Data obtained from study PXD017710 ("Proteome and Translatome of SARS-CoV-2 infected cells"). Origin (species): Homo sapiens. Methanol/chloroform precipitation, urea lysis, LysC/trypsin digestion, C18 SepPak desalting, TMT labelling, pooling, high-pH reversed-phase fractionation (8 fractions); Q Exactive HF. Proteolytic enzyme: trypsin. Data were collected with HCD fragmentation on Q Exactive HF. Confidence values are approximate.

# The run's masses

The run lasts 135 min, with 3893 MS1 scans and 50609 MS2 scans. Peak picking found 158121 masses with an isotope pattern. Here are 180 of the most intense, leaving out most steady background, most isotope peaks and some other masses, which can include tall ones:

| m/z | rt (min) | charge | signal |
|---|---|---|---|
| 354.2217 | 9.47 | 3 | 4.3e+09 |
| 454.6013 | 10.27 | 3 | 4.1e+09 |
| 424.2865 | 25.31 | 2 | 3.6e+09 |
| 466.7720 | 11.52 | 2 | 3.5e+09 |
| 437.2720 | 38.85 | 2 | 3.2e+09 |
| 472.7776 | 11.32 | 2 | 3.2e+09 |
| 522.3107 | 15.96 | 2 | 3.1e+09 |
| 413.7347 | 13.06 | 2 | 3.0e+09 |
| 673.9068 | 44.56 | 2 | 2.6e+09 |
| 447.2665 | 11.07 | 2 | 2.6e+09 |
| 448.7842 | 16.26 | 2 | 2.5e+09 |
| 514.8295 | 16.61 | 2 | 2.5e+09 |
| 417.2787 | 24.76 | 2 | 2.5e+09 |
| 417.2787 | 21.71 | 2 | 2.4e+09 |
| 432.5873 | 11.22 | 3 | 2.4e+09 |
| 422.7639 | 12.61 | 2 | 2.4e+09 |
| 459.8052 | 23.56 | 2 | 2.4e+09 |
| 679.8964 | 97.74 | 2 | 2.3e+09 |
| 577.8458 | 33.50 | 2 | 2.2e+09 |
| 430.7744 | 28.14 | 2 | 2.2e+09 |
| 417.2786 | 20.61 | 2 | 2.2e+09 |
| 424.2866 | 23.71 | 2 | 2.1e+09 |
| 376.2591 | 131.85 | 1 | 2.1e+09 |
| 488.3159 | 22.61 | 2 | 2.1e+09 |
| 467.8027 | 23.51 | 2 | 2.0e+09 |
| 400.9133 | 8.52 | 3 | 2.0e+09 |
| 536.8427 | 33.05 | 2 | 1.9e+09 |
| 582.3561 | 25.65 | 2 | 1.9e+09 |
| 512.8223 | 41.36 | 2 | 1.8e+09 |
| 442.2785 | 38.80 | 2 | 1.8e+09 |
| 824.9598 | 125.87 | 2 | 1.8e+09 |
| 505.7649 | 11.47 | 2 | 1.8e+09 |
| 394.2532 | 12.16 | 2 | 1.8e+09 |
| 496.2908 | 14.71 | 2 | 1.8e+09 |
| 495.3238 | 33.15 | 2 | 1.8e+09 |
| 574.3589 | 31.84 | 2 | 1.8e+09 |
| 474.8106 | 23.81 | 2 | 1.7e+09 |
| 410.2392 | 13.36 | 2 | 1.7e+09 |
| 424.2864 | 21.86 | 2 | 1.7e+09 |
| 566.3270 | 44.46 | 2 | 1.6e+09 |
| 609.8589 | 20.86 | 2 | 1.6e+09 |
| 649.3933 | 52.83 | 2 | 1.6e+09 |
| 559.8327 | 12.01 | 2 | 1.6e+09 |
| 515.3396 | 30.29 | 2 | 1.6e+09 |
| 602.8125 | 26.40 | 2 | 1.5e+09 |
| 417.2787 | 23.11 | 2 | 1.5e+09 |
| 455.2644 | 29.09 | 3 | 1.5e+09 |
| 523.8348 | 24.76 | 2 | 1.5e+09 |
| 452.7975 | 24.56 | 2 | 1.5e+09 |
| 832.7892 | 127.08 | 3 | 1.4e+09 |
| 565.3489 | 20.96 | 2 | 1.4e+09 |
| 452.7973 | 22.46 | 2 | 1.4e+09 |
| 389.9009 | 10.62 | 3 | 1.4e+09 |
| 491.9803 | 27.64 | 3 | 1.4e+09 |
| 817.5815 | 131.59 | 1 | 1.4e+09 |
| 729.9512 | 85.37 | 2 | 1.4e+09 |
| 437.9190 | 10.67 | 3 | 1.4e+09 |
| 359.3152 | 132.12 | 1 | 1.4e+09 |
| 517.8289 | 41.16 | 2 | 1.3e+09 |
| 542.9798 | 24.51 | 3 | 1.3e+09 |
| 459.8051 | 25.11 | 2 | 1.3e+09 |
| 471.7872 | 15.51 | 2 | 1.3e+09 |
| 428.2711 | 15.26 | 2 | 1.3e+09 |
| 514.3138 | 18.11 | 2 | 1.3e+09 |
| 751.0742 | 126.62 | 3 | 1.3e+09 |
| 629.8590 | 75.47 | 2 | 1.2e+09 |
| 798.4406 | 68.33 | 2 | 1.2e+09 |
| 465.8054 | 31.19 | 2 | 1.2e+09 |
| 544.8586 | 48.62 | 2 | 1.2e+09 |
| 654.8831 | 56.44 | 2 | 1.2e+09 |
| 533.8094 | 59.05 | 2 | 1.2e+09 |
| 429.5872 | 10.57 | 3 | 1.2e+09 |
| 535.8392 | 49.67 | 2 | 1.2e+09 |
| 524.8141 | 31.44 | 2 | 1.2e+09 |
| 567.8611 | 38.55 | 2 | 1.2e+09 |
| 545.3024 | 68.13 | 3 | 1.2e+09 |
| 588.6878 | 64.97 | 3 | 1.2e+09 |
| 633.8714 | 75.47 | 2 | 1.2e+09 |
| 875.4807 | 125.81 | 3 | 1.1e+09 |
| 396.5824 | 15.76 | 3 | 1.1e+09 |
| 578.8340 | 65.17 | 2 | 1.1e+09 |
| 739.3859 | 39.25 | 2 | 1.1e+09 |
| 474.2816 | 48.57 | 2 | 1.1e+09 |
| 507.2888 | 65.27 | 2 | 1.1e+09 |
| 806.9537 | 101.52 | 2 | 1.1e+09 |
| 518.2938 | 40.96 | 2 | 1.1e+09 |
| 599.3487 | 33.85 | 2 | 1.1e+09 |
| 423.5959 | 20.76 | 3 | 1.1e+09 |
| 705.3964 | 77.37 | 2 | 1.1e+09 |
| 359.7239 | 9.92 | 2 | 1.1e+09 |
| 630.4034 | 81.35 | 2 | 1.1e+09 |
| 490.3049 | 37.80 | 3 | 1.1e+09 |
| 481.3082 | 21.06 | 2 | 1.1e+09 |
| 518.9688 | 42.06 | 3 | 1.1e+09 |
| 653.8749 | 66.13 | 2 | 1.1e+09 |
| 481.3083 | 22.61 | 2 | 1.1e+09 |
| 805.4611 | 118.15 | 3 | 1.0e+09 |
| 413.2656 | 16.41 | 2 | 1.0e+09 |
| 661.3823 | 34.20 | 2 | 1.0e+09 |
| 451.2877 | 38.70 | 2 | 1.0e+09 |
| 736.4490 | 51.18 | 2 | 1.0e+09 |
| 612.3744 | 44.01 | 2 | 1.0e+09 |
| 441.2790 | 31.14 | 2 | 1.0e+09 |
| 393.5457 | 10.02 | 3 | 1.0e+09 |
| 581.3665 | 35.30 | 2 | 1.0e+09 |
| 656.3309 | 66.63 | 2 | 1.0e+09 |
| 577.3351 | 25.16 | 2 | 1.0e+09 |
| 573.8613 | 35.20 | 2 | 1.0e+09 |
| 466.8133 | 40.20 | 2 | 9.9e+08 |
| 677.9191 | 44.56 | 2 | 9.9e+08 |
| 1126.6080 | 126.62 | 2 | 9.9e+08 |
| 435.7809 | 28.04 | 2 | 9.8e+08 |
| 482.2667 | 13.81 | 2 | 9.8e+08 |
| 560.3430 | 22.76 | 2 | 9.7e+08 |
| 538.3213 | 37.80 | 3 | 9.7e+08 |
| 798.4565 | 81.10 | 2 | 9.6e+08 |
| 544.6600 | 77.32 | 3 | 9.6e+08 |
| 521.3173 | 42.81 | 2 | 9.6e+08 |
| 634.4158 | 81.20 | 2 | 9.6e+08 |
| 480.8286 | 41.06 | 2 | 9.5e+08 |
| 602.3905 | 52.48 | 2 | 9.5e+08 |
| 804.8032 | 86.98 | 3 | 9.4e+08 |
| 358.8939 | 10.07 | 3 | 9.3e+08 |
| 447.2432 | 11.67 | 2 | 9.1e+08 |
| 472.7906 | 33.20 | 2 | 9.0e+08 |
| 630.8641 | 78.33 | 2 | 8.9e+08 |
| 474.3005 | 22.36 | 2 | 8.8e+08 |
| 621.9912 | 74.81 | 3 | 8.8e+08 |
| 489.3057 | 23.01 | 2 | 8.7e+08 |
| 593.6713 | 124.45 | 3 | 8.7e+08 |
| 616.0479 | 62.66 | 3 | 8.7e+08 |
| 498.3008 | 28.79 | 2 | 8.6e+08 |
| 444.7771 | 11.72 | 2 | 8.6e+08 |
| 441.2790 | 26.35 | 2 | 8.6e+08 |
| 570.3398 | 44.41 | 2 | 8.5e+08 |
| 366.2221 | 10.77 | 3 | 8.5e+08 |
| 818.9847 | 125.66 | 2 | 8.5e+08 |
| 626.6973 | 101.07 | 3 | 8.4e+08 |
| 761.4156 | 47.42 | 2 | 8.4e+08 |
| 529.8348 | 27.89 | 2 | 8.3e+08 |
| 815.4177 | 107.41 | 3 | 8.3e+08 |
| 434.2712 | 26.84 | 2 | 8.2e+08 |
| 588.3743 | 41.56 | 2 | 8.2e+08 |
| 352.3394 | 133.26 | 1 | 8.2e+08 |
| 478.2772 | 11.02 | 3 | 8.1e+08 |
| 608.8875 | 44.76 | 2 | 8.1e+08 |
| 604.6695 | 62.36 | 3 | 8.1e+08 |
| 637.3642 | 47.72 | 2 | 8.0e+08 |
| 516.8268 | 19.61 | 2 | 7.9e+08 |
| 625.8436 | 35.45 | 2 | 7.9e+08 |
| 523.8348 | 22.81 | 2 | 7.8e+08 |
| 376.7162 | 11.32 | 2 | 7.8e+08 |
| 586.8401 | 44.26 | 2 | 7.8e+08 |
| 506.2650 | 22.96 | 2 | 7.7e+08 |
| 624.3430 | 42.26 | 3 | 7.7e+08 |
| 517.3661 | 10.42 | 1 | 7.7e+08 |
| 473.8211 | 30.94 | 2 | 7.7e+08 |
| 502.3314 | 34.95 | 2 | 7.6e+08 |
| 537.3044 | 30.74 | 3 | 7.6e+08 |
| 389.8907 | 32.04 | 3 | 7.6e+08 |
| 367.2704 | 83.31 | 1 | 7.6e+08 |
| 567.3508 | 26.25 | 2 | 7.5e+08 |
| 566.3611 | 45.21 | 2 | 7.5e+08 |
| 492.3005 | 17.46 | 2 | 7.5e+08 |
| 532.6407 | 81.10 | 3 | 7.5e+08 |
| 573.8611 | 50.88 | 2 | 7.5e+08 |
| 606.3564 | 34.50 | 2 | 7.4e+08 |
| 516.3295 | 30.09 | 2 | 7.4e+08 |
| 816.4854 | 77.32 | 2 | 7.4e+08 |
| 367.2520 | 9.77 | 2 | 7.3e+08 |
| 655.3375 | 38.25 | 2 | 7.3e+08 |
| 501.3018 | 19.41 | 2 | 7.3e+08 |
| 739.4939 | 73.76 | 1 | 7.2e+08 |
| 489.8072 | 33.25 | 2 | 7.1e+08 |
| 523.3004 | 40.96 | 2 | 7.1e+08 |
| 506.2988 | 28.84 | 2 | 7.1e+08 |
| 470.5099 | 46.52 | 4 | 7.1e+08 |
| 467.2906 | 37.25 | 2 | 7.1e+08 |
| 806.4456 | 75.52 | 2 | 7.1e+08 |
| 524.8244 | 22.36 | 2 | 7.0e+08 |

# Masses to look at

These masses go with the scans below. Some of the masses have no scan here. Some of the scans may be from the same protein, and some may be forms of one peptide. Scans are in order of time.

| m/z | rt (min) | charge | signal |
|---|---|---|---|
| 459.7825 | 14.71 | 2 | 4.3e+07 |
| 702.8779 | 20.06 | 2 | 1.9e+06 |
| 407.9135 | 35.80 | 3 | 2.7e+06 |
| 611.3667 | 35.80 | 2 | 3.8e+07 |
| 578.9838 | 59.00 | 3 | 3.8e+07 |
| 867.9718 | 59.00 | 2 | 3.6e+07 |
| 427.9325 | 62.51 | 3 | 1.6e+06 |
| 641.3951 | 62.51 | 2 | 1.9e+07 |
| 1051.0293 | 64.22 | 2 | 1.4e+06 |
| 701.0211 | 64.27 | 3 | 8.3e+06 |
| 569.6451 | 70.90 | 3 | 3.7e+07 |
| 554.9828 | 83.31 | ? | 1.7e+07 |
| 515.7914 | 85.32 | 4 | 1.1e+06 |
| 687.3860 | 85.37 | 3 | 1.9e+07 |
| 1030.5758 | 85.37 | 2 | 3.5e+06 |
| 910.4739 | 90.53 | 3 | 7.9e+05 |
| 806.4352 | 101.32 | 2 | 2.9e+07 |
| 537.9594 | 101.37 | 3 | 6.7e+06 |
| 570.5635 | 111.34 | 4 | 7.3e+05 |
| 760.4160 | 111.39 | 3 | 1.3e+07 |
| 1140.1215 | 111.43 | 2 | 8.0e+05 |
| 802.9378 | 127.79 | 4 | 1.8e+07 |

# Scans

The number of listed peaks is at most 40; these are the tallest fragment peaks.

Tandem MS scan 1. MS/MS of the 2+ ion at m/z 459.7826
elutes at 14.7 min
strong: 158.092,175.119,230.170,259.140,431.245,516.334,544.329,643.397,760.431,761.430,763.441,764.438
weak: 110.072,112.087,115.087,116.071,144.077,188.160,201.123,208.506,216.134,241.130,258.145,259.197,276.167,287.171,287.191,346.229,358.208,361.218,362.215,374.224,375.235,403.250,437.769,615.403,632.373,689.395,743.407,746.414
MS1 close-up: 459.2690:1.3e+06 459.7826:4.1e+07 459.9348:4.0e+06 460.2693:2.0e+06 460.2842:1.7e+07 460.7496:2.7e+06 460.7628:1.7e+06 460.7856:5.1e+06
Peak assignments: 544.329 = b4 | 175.119 = y1 | 431.245 = b3 | 516.334 = a4 | 643.397 = b5 | 158.092 = y1-NH3 | 230.170 = cleaved tag | 259.140 = y2-NH3 | 358.208 = y3-NH3 | 615.403 = a5 | 112.087 = immonium R-NH3 | 276.167 = y2 | 374.224 = b2 | 287.191 = b1 | 201.123 = internal VT | 258.145 = internal SGI | 403.250 = a3 | 632.373 = y6 | 375.235 = y3 | 346.229 = a2 | 259.197 = a1
Sequence: [+229.1629]-GSGIVTR
Match probability: 60%
Runners-up: [+229.1629]-GSGLVTR - 40%
I/L variants: identical fragment masses.

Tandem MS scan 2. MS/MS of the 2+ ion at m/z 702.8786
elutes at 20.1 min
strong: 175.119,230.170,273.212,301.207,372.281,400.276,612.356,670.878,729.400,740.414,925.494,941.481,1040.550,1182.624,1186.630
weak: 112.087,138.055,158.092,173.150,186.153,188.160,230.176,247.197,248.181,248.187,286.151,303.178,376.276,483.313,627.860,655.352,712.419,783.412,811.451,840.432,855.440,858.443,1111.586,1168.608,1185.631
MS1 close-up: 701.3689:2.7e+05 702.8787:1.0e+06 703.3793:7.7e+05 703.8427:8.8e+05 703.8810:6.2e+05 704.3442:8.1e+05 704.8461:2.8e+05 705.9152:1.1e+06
Peak assignments: 230.170 = cleaved tag | 670.878 = precursor-CH4SO++ | 372.281 = a2 | 175.119 = y1 | 301.207 = b1 | 941.481 = y8-CH4SO | 273.212 = a1 | 740.414 = b5-CH4SO | 400.276 = b2 | 729.400 = y6 | 612.356 = b4-CH4SO | 925.494 = b7-CH4SO | 1040.550 = y9-CH4SO | 840.432 = y7-H2O | 811.451 = b6-CH4SO | 483.313 = b3-CH4SO | 858.443 = y7 | 158.092 = y1-NH3 | 286.151 = y2-NH3 | 112.087 = immonium R-NH3 | 303.178 = y2
Sequence: [+229.1629]-AVM[+15.9949]EQANLQR
Match probability: 99%

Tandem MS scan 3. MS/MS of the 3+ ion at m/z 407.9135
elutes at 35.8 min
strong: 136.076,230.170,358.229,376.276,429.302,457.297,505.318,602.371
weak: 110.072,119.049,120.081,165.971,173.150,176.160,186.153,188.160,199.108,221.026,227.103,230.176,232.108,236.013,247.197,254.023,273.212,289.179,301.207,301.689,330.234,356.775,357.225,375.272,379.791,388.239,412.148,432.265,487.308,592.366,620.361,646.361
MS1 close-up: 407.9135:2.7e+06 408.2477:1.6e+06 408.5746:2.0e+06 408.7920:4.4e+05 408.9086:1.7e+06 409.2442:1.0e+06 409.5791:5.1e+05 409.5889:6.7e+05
Peak assignments: 136.076 = immonium Y | 358.229 = b2 | 429.302 = a3 | 457.297 = b3 | 376.276 = y1 | 230.170 = cleaved tag | 505.318 = y2 | 602.371 = y3 | 301.207 = b1 | 273.212 = a1 | 487.308 = y2-H2O | 330.234 = a2 | 199.108 = internal PE-CO | 620.361 = b4 | 592.366 = a4 | 301.689 = y3++ | 227.103 = internal PE
Sequence: [+229.1629]-AGVYPEK[+229.1629]
Match probability: 99%

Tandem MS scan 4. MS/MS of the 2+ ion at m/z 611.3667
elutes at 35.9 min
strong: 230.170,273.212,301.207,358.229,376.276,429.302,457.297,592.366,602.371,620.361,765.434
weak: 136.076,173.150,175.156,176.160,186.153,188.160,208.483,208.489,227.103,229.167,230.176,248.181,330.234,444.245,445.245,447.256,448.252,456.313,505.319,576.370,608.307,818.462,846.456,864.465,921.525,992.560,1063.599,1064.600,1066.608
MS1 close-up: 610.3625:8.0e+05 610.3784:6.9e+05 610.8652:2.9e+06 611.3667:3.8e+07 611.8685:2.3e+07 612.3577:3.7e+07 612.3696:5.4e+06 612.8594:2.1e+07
The same neutral mass as scan 3, at another charge and at about the same time. Shared peaks include scan 3's b1, b2, b3, b4, y1, y2 and y3.
Peak assignments: 230.170 = cleaved tag | 602.371 = y3 | 457.297 = b3 | 358.229 = b2 | 429.302 = a3 | 376.276 = y1 | 620.361 = b4 | 765.434 = y4 | 301.207 = b1 | 273.212 = a1 | 592.366 = a4 | 921.525 = y6 | 136.076 = immonium Y | 505.319 = y2 | 846.456 = b6 | 330.234 = a2 | 818.462 = a6 | 227.103 = internal PE
Sequence: [+229.1629]-AGVYPEK[+229.1629]
Match probability: 99%

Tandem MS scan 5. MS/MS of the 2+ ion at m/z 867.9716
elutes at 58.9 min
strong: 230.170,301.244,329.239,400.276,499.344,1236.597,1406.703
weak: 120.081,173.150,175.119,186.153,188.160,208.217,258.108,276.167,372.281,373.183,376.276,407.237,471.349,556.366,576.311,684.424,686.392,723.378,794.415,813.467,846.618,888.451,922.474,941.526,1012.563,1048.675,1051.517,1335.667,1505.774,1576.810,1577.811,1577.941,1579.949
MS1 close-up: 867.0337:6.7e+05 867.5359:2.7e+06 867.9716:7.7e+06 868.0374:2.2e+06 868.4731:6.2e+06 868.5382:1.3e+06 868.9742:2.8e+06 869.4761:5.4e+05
Peak assignments: 230.170 = cleaved tag | 329.239 = b1 | 400.276 = b2 | 301.244 = a1 | 1236.597 = y11 | 499.344 = b3 | 1406.703 = y13 | 684.424 = b5 | 175.119 = y1 | 813.467 = b6 | 922.474 = y8 | 941.526 = b7 | 556.366 = b4 | 120.081 = immonium F | 1335.667 = y12 | 1012.563 = b8 | 372.281 = a2 | 373.183 = y3-NH3 | 1051.517 = y9 | 723.378 = y6 | 794.415 = y7 | 471.349 = a3 | 576.311 = y5 | 258.108 = internal QE | 276.167 = y2
Sequence: [+229.1629]-VAVGQEQAFSVNTR
Match probability: 99%

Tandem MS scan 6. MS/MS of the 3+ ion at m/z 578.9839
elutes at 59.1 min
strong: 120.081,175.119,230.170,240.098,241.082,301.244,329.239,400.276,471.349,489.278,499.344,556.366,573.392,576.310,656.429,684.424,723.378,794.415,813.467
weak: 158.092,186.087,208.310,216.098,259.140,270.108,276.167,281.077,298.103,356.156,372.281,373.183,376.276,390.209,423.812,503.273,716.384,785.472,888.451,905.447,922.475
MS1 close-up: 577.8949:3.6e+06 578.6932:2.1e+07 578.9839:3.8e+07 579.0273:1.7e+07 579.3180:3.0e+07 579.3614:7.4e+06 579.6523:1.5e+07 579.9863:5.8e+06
Same neutral mass as scan 5, at another charge and at about the same time. Shared peaks include that scan's b5, b6, y1, y2, y5, y6, y7 and y8.
Peak assignments: 400.276 = b2 | 499.344 = b3 | 230.170 = cleaved tag | 556.366 = b4 | 684.424 = b5 | 329.239 = b1 | 576.310 = y5 | 723.378 = y6 | 120.081 = immonium F | 794.415 = y7 | 301.244 = a1 | 175.119 = y1 | 813.467 = b6 | 656.429 = a5 | 489.278 = y4 | 471.349 = a3 | 373.183 = y3-NH3 | 186.087 = internal GQ | 390.209 = y3 | 372.281 = a2 | 158.092 = y1-NH3 | 276.167 = y2 | 922.475 = y8 | 259.140 = y2-NH3 | 216.098 = internal NT | 905.447 = y8-NH3 | 785.472 = a6
Sequence: [+229.1629]-VAVGQEQAFSVNTR
Match probability: 99%

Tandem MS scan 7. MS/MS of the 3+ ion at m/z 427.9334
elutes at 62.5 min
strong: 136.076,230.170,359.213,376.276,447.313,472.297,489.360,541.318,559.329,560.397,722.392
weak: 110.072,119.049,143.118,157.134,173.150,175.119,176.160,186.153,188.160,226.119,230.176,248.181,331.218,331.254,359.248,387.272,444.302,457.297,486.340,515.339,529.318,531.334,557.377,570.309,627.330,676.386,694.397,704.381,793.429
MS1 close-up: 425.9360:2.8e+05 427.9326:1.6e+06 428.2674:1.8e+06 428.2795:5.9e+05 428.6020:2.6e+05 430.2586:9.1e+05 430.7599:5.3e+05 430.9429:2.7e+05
Peak assignments: 376.276 = y1 | 136.076 = immonium Y | 559.329 = b3 | 359.213 = b1 | 230.170 = cleaved tag | 541.318 = b3-H2O | 489.360 = y2 | 472.297 = b2 | 560.397 = y3 | 722.392 = b4 | 694.397 = a4 | 331.218 = a1 | 444.302 = a2 | 531.334 = a3 | 704.381 = b4-H2O | 793.429 = b5 | 359.248 = y1-NH3
Sequence: [+229.1629]-EISYAIK[+229.1629]
Match probability: 99%

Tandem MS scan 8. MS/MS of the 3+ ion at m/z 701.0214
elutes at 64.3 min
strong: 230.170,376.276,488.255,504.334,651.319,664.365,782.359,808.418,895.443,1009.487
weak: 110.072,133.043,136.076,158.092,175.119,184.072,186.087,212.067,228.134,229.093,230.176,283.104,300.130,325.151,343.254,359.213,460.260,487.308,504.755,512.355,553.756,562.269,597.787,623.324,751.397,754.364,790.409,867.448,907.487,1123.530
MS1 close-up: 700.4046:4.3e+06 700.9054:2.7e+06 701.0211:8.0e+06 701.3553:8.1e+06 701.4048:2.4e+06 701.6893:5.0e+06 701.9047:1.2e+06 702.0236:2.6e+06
Peak assignments: 782.359 = b4 | 651.319 = b3 | 808.418 = y5 | 230.170 = cleaved tag | 376.276 = y1 | 895.443 = b5 | 488.255 = b2 | 504.334 = y2 | 1009.487 = b6 | 664.365 = y3 | 754.364 = a4 | 907.487 = y6 | 487.308 = y2-NH3 | 623.324 = a3 | 359.213 = b1 | 229.093 = internal NN | 751.397 = y4 | 133.043 = immonium C(cam) | 228.134 = internal LN | 1123.530 = b7 | 136.076 = immonium Y | 460.260 = a2 | 300.130 = internal NNA | 867.448 = a5 | 790.409 = y5-H2O | 158.092 = internal NA-CO | 186.087 = internal NA
Sequence: [+229.1629]-EEYMLNNAVGSC[+57.0215]QK[+229.1629]
Match probability: 99%

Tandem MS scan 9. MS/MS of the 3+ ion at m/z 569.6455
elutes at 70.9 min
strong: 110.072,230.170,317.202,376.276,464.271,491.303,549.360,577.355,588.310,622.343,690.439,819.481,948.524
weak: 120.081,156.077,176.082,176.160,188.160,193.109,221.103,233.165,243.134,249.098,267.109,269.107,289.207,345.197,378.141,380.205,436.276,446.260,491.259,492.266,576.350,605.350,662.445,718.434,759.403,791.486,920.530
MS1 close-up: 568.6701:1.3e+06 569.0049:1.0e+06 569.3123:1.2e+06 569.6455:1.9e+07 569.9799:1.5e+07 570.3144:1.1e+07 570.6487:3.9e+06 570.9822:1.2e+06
Peak assignments: 110.072 = immonium H | 577.355 = b3 | 464.271 = b2 | 376.276 = y1 | 230.170 = cleaved tag | 622.343 = y3 | 690.439 = b4 | 491.303 = y2 | 819.481 = b5 | 549.360 = a3 | 317.202 = b1 | 948.524 = b6 | 436.276 = a2 | 249.098 = internal EH-H2O | 267.109 = internal EH | 120.081 = immonium F | 791.486 = a5 | 759.403 = y4 | 920.530 = a6 | 446.260 = b2-H2O | 380.205 = y4++ | 269.107 = internal HM | 662.445 = a4 | 289.207 = a1 | 243.134 = internal LE
Sequence: [+229.1629]-SFILEEHMDK[+229.1629]
Match probability: 99%

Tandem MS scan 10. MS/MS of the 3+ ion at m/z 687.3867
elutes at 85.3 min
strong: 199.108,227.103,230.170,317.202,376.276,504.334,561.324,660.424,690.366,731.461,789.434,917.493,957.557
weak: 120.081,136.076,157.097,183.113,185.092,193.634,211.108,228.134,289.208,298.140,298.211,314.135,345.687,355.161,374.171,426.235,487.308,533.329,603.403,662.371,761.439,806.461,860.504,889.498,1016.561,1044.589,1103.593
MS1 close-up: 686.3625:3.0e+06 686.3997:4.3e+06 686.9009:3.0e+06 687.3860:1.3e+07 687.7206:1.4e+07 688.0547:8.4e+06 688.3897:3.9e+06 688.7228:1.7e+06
Peak assignments: 690.366 = b4 | 504.334 = y2 | 230.170 = cleaved tag | 917.493 = b6 | 789.434 = b5 | 376.276 = y1 | 660.424 = y4 | 731.461 = y5 | 227.103 = internal PE | 317.202 = b1 | 957.557 = y7 | 561.324 = b3 | 199.108 = internal PE-CO | 662.371 = a4 | 298.140 = internal PEA | 487.308 = y2-NH3 | 228.134 = internal VQ | 603.403 = y3 | 889.498 = a6 | 1016.561 = b7 | 761.439 = a5 | 1044.589 = y8 | 860.504 = y6 | 374.171 = internal PFE | 120.081 = immonium F | 157.097 = internal GV | 185.092 = internal SP | 355.161 = internal PEAG | 1103.593 = b8 | 314.135 = internal SPE | 533.329 = a3 | 289.208 = a1
Sequence: [+229.1629]-SPFEVQVSPEAGVQK[+229.1629]
Match probability: 99%

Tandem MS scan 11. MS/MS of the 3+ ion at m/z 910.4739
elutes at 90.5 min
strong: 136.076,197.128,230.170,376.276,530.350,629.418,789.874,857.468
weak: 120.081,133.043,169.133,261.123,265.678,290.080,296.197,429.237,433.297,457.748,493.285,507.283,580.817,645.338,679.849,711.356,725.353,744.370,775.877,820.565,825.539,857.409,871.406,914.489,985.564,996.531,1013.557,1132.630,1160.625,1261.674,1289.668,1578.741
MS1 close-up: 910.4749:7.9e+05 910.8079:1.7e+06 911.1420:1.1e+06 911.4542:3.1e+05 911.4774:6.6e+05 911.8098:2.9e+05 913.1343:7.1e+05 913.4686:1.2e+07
Peak assignments: 530.350 = y3 | 136.076 = immonium Y | 789.874 = b12++ | 197.128 = internal PV | 230.170 = cleaved tag | 376.276 = y1 | 857.468 = b6 | 629.418 = y4 | 825.539 = y6 | 169.133 = internal PV-CO | 645.338 = b10++ | 429.237 = b6++ | 433.297 = y2 | 725.353 = b11++ | 120.081 = immonium F | 580.817 = b9++ | 1013.557 = b8 | 985.564 = a8 | 871.406 = b13++ | 507.283 = b8++ | 290.080 = internal EC[+57.0215] | 1289.668 = b10 | 265.678 = y3++ | 133.043 = immonium C(cam) | 296.197 = internal PVV | 914.489 = b7 | 1160.625 = b9 | 457.748 = b7++ | 1132.630 = a9 | 261.123 = internal YP | 996.531 = b8-NH3 | 1261.674 = a10 | 1578.741 = b12
Sequence: [+229.1629]-VREAGDGVFEC[+57.0215]EYYPVVPGK[+229.1629]
Match probability: 99%

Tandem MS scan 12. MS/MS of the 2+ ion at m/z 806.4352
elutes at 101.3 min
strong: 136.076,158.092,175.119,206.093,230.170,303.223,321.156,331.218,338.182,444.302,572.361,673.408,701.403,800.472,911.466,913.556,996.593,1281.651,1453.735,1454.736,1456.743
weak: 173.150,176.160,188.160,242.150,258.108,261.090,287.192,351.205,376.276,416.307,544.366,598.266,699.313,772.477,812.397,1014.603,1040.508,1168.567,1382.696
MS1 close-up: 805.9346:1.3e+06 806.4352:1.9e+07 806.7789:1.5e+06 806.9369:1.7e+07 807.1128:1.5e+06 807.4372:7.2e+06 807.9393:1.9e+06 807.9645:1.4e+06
Peak assignments: 701.403 = b4 | 338.182 = y2 | 230.170 = cleaved tag | 800.472 = b5 | 175.119 = y1 | 331.218 = b1 | 572.361 = b3 | 444.302 = b2 | 303.223 = a1 | 136.076 = immonium Y | 913.556 = b6 | 158.092 = y1-NH3 | 321.156 = y2-NH3 | 673.408 = a4 | 911.466 = y7 | 1281.651 = y10 | 996.593 = b7-H2O | 1014.603 = b7 | 1168.567 = y9 | 772.477 = a5 | 1040.508 = y8 | 812.397 = y6 | 699.313 = y5 | 242.150 = internal LQ | 261.090 = internal ME | 416.307 = a2 | 258.108 = internal QE | 598.266 = y4 | 544.366 = a3
Sequence: [+229.1629]-TLQEVLTMEYR
Match probability: 99%

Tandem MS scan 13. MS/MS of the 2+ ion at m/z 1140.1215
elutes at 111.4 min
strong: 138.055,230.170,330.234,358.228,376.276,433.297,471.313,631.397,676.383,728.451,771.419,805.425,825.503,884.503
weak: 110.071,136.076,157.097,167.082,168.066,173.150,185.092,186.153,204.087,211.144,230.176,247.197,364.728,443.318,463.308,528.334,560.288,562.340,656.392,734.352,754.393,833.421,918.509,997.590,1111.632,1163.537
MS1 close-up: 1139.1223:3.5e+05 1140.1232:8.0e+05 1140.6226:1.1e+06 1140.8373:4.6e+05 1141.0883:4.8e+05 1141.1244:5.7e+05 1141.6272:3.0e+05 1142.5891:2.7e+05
Peak assignments: 230.170 = cleaved tag | 771.419 = b5 | 358.228 = b1 | 433.297 = y2 | 330.234 = a1 | 376.276 = y1 | 471.313 = b2 | 805.425 = y5 | 676.383 = y4 | 884.503 = b6 | 528.334 = b3 | 136.076 = immonium Y | 656.392 = b4 | 562.340 = y3 | 918.509 = y6 | 443.318 = a2 | 997.590 = b7 | 754.393 = b5-NH3 | 1111.632 = b8
Sequence: [+229.1629]-QLGQDLLNSYIENEGK[+229.1629]
Match probability: 99%

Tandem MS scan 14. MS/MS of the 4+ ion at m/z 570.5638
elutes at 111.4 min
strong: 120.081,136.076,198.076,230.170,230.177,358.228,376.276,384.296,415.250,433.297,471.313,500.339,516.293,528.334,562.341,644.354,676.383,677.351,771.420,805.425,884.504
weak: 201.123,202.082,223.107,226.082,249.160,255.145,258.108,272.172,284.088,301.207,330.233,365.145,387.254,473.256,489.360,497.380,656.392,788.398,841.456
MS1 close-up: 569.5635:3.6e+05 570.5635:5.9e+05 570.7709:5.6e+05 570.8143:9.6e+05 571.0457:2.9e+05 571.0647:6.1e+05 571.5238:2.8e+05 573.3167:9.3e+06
The same neutral mass as scan 13, at another charge and at about the same time. The peaks in common include scan 13's b4, b5, b6, y1, y2, y3, y4 and y5.
Peak assignments: 771.420 = b5 | 528.334 = b3 | 136.076 = immonium Y | 433.297 = y2 | 230.170 = cleaved tag | 376.276 = y1 | 358.228 = b1 | 471.313 = b2 | 884.504 = b6 | 500.339 = a3 | 805.425 = y5 | 676.383 = y4 | 562.341 = y3 | 656.392 = b4 | 365.145 = internal NSY | 330.233 = a1 | 788.398 = y5-NH3 | 202.082 = internal NS
Sequence: [+229.1629]-QLGQDLLNSYIENEGK[+229.1629]
Match probability: 99%

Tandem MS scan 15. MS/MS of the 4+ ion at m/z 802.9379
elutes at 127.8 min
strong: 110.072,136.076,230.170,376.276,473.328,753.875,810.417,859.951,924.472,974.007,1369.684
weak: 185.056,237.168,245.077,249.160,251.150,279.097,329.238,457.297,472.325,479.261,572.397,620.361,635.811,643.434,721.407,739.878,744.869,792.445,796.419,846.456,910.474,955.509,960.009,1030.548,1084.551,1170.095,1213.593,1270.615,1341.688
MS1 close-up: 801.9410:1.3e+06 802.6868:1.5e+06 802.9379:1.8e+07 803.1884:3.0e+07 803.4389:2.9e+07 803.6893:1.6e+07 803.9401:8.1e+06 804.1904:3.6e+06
Peak assignments: 473.328 = y2 | 924.472 = b14++ | 753.875 = b11++ | 136.076 = immonium Y | 110.072 = immonium H | 1369.684 = b10 | 810.417 = b12++ | 859.951 = b13++ | 376.276 = y1 | 974.007 = b15++ | 230.170 = cleaved tag | 1270.615 = b9 | 245.077 = internal DE | 792.445 = b5 | 643.434 = y4 | 279.097 = internal YD | 572.397 = y3 | 955.509 = b6 | 237.168 = y2++ | 1084.551 = b7 | 1213.593 = b8 | 1030.548 = b16++ | 457.297 = b2 | 479.261 = internal HLVE | 251.150 = internal HL | 329.238 = b1 | 721.407 = b4 | 620.361 = b3 | 1341.688 = a10 | 744.869 = b11-H2O++
Sequence: [+229.1629]-VQYTAYEEGVHLVEVLYDEVAVPK[+229.1629]
Match probability: 99%

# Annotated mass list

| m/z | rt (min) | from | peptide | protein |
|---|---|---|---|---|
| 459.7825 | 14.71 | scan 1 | [+229.1629]-GSGIVTR (I or L uncertain) | DNM2 (or a close relative) |
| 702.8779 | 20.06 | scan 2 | [+229.1629]-AVM[+15.9949]EQANLQR | HSPA4L |
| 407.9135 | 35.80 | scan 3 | [+229.1629]-AGVYPEK[+229.1629] | DNM2 |
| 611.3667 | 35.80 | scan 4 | [+229.1629]-AGVYPEK[+229.1629] | DNM2 |
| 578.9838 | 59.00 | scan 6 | [+229.1629]-VAVGQEQAFSVNTR | FLNC |
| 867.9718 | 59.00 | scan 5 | [+229.1629]-VAVGQEQAFSVNTR | FLNC |
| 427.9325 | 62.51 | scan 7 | [+229.1629]-EISYAIK[+229.1629] | DNM2 (or a close relative) |
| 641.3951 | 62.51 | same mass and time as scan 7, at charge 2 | [+229.1629]-EISYAIK[+229.1629] | DNM2 (or a close relative) |
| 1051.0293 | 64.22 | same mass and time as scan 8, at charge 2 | [+229.1629]-EEYMLNNAVGSC[+57.0215]QK[+229.1629] | HIBCH |
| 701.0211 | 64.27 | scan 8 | [+229.1629]-EEYMLNNAVGSC[+57.0215]QK[+229.1629] | HIBCH |
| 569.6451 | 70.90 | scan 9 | [+229.1629]-SFILEEHMDK[+229.1629] | HIBCH |
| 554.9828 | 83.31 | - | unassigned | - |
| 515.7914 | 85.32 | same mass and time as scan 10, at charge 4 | [+229.1629]-SPFEVQVSPEAGVQK[+229.1629] | FLNC |
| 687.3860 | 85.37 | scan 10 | [+229.1629]-SPFEVQVSPEAGVQK[+229.1629] | FLNC |
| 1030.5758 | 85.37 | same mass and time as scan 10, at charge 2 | [+229.1629]-SPFEVQVSPEAGVQK[+229.1629] | FLNC |
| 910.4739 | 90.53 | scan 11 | [+229.1629]-VREAGDGVFEC[+57.0215]EYYPVVPGK[+229.1629] | FLNC |
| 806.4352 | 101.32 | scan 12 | [+229.1629]-TLQEVLTMEYR | HIBCH |
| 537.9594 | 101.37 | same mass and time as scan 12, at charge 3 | [+229.1629]-TLQEVLTMEYR | HIBCH |
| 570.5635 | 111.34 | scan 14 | [+229.1629]-QLGQDLLNSYIENEGK[+229.1629] | HSPA4L |
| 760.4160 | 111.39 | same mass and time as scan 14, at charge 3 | [+229.1629]-QLGQDLLNSYIENEGK[+229.1629] | HSPA4L |
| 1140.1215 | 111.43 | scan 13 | [+229.1629]-QLGQDLLNSYIENEGK[+229.1629] | HSPA4L |
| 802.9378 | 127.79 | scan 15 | [+229.1629]-VQYTAYEEGVHLVEVLYDEVAVPK[+229.1629] | FLNC |

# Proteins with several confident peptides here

- Scans 1, 3, 4 and 7: 3 peptides of Dynamin-2 (DNM2, P50570). These scans cover residues 60-66, 387-393 and 623-629 of its 870 residues. 2 of the peptides could also come from a close relative.
- Scans 2, 13 and 14: 2 peptides of Heat shock 70 kDa protein 4L (HSPA4L, O95757). These scans cover residues 323-332 and 591-606 of its 839 residues.
- Scans 5, 6, 10, 11 and 15: 4 peptides of Filamin-C (FLNC, Q14315). These scans cover residues 525-544, 559-573, 978-991 and 1314-1337 of its 2725 residues.
- Scans 8, 9 and 12: 3 peptides of 3-hydroxyisobutyryl-CoA hydrolase, mitochondrial (HIBCH, Q6NVY1). These scans cover residues 120-133, 258-267 and 321-331 of its 386 residues.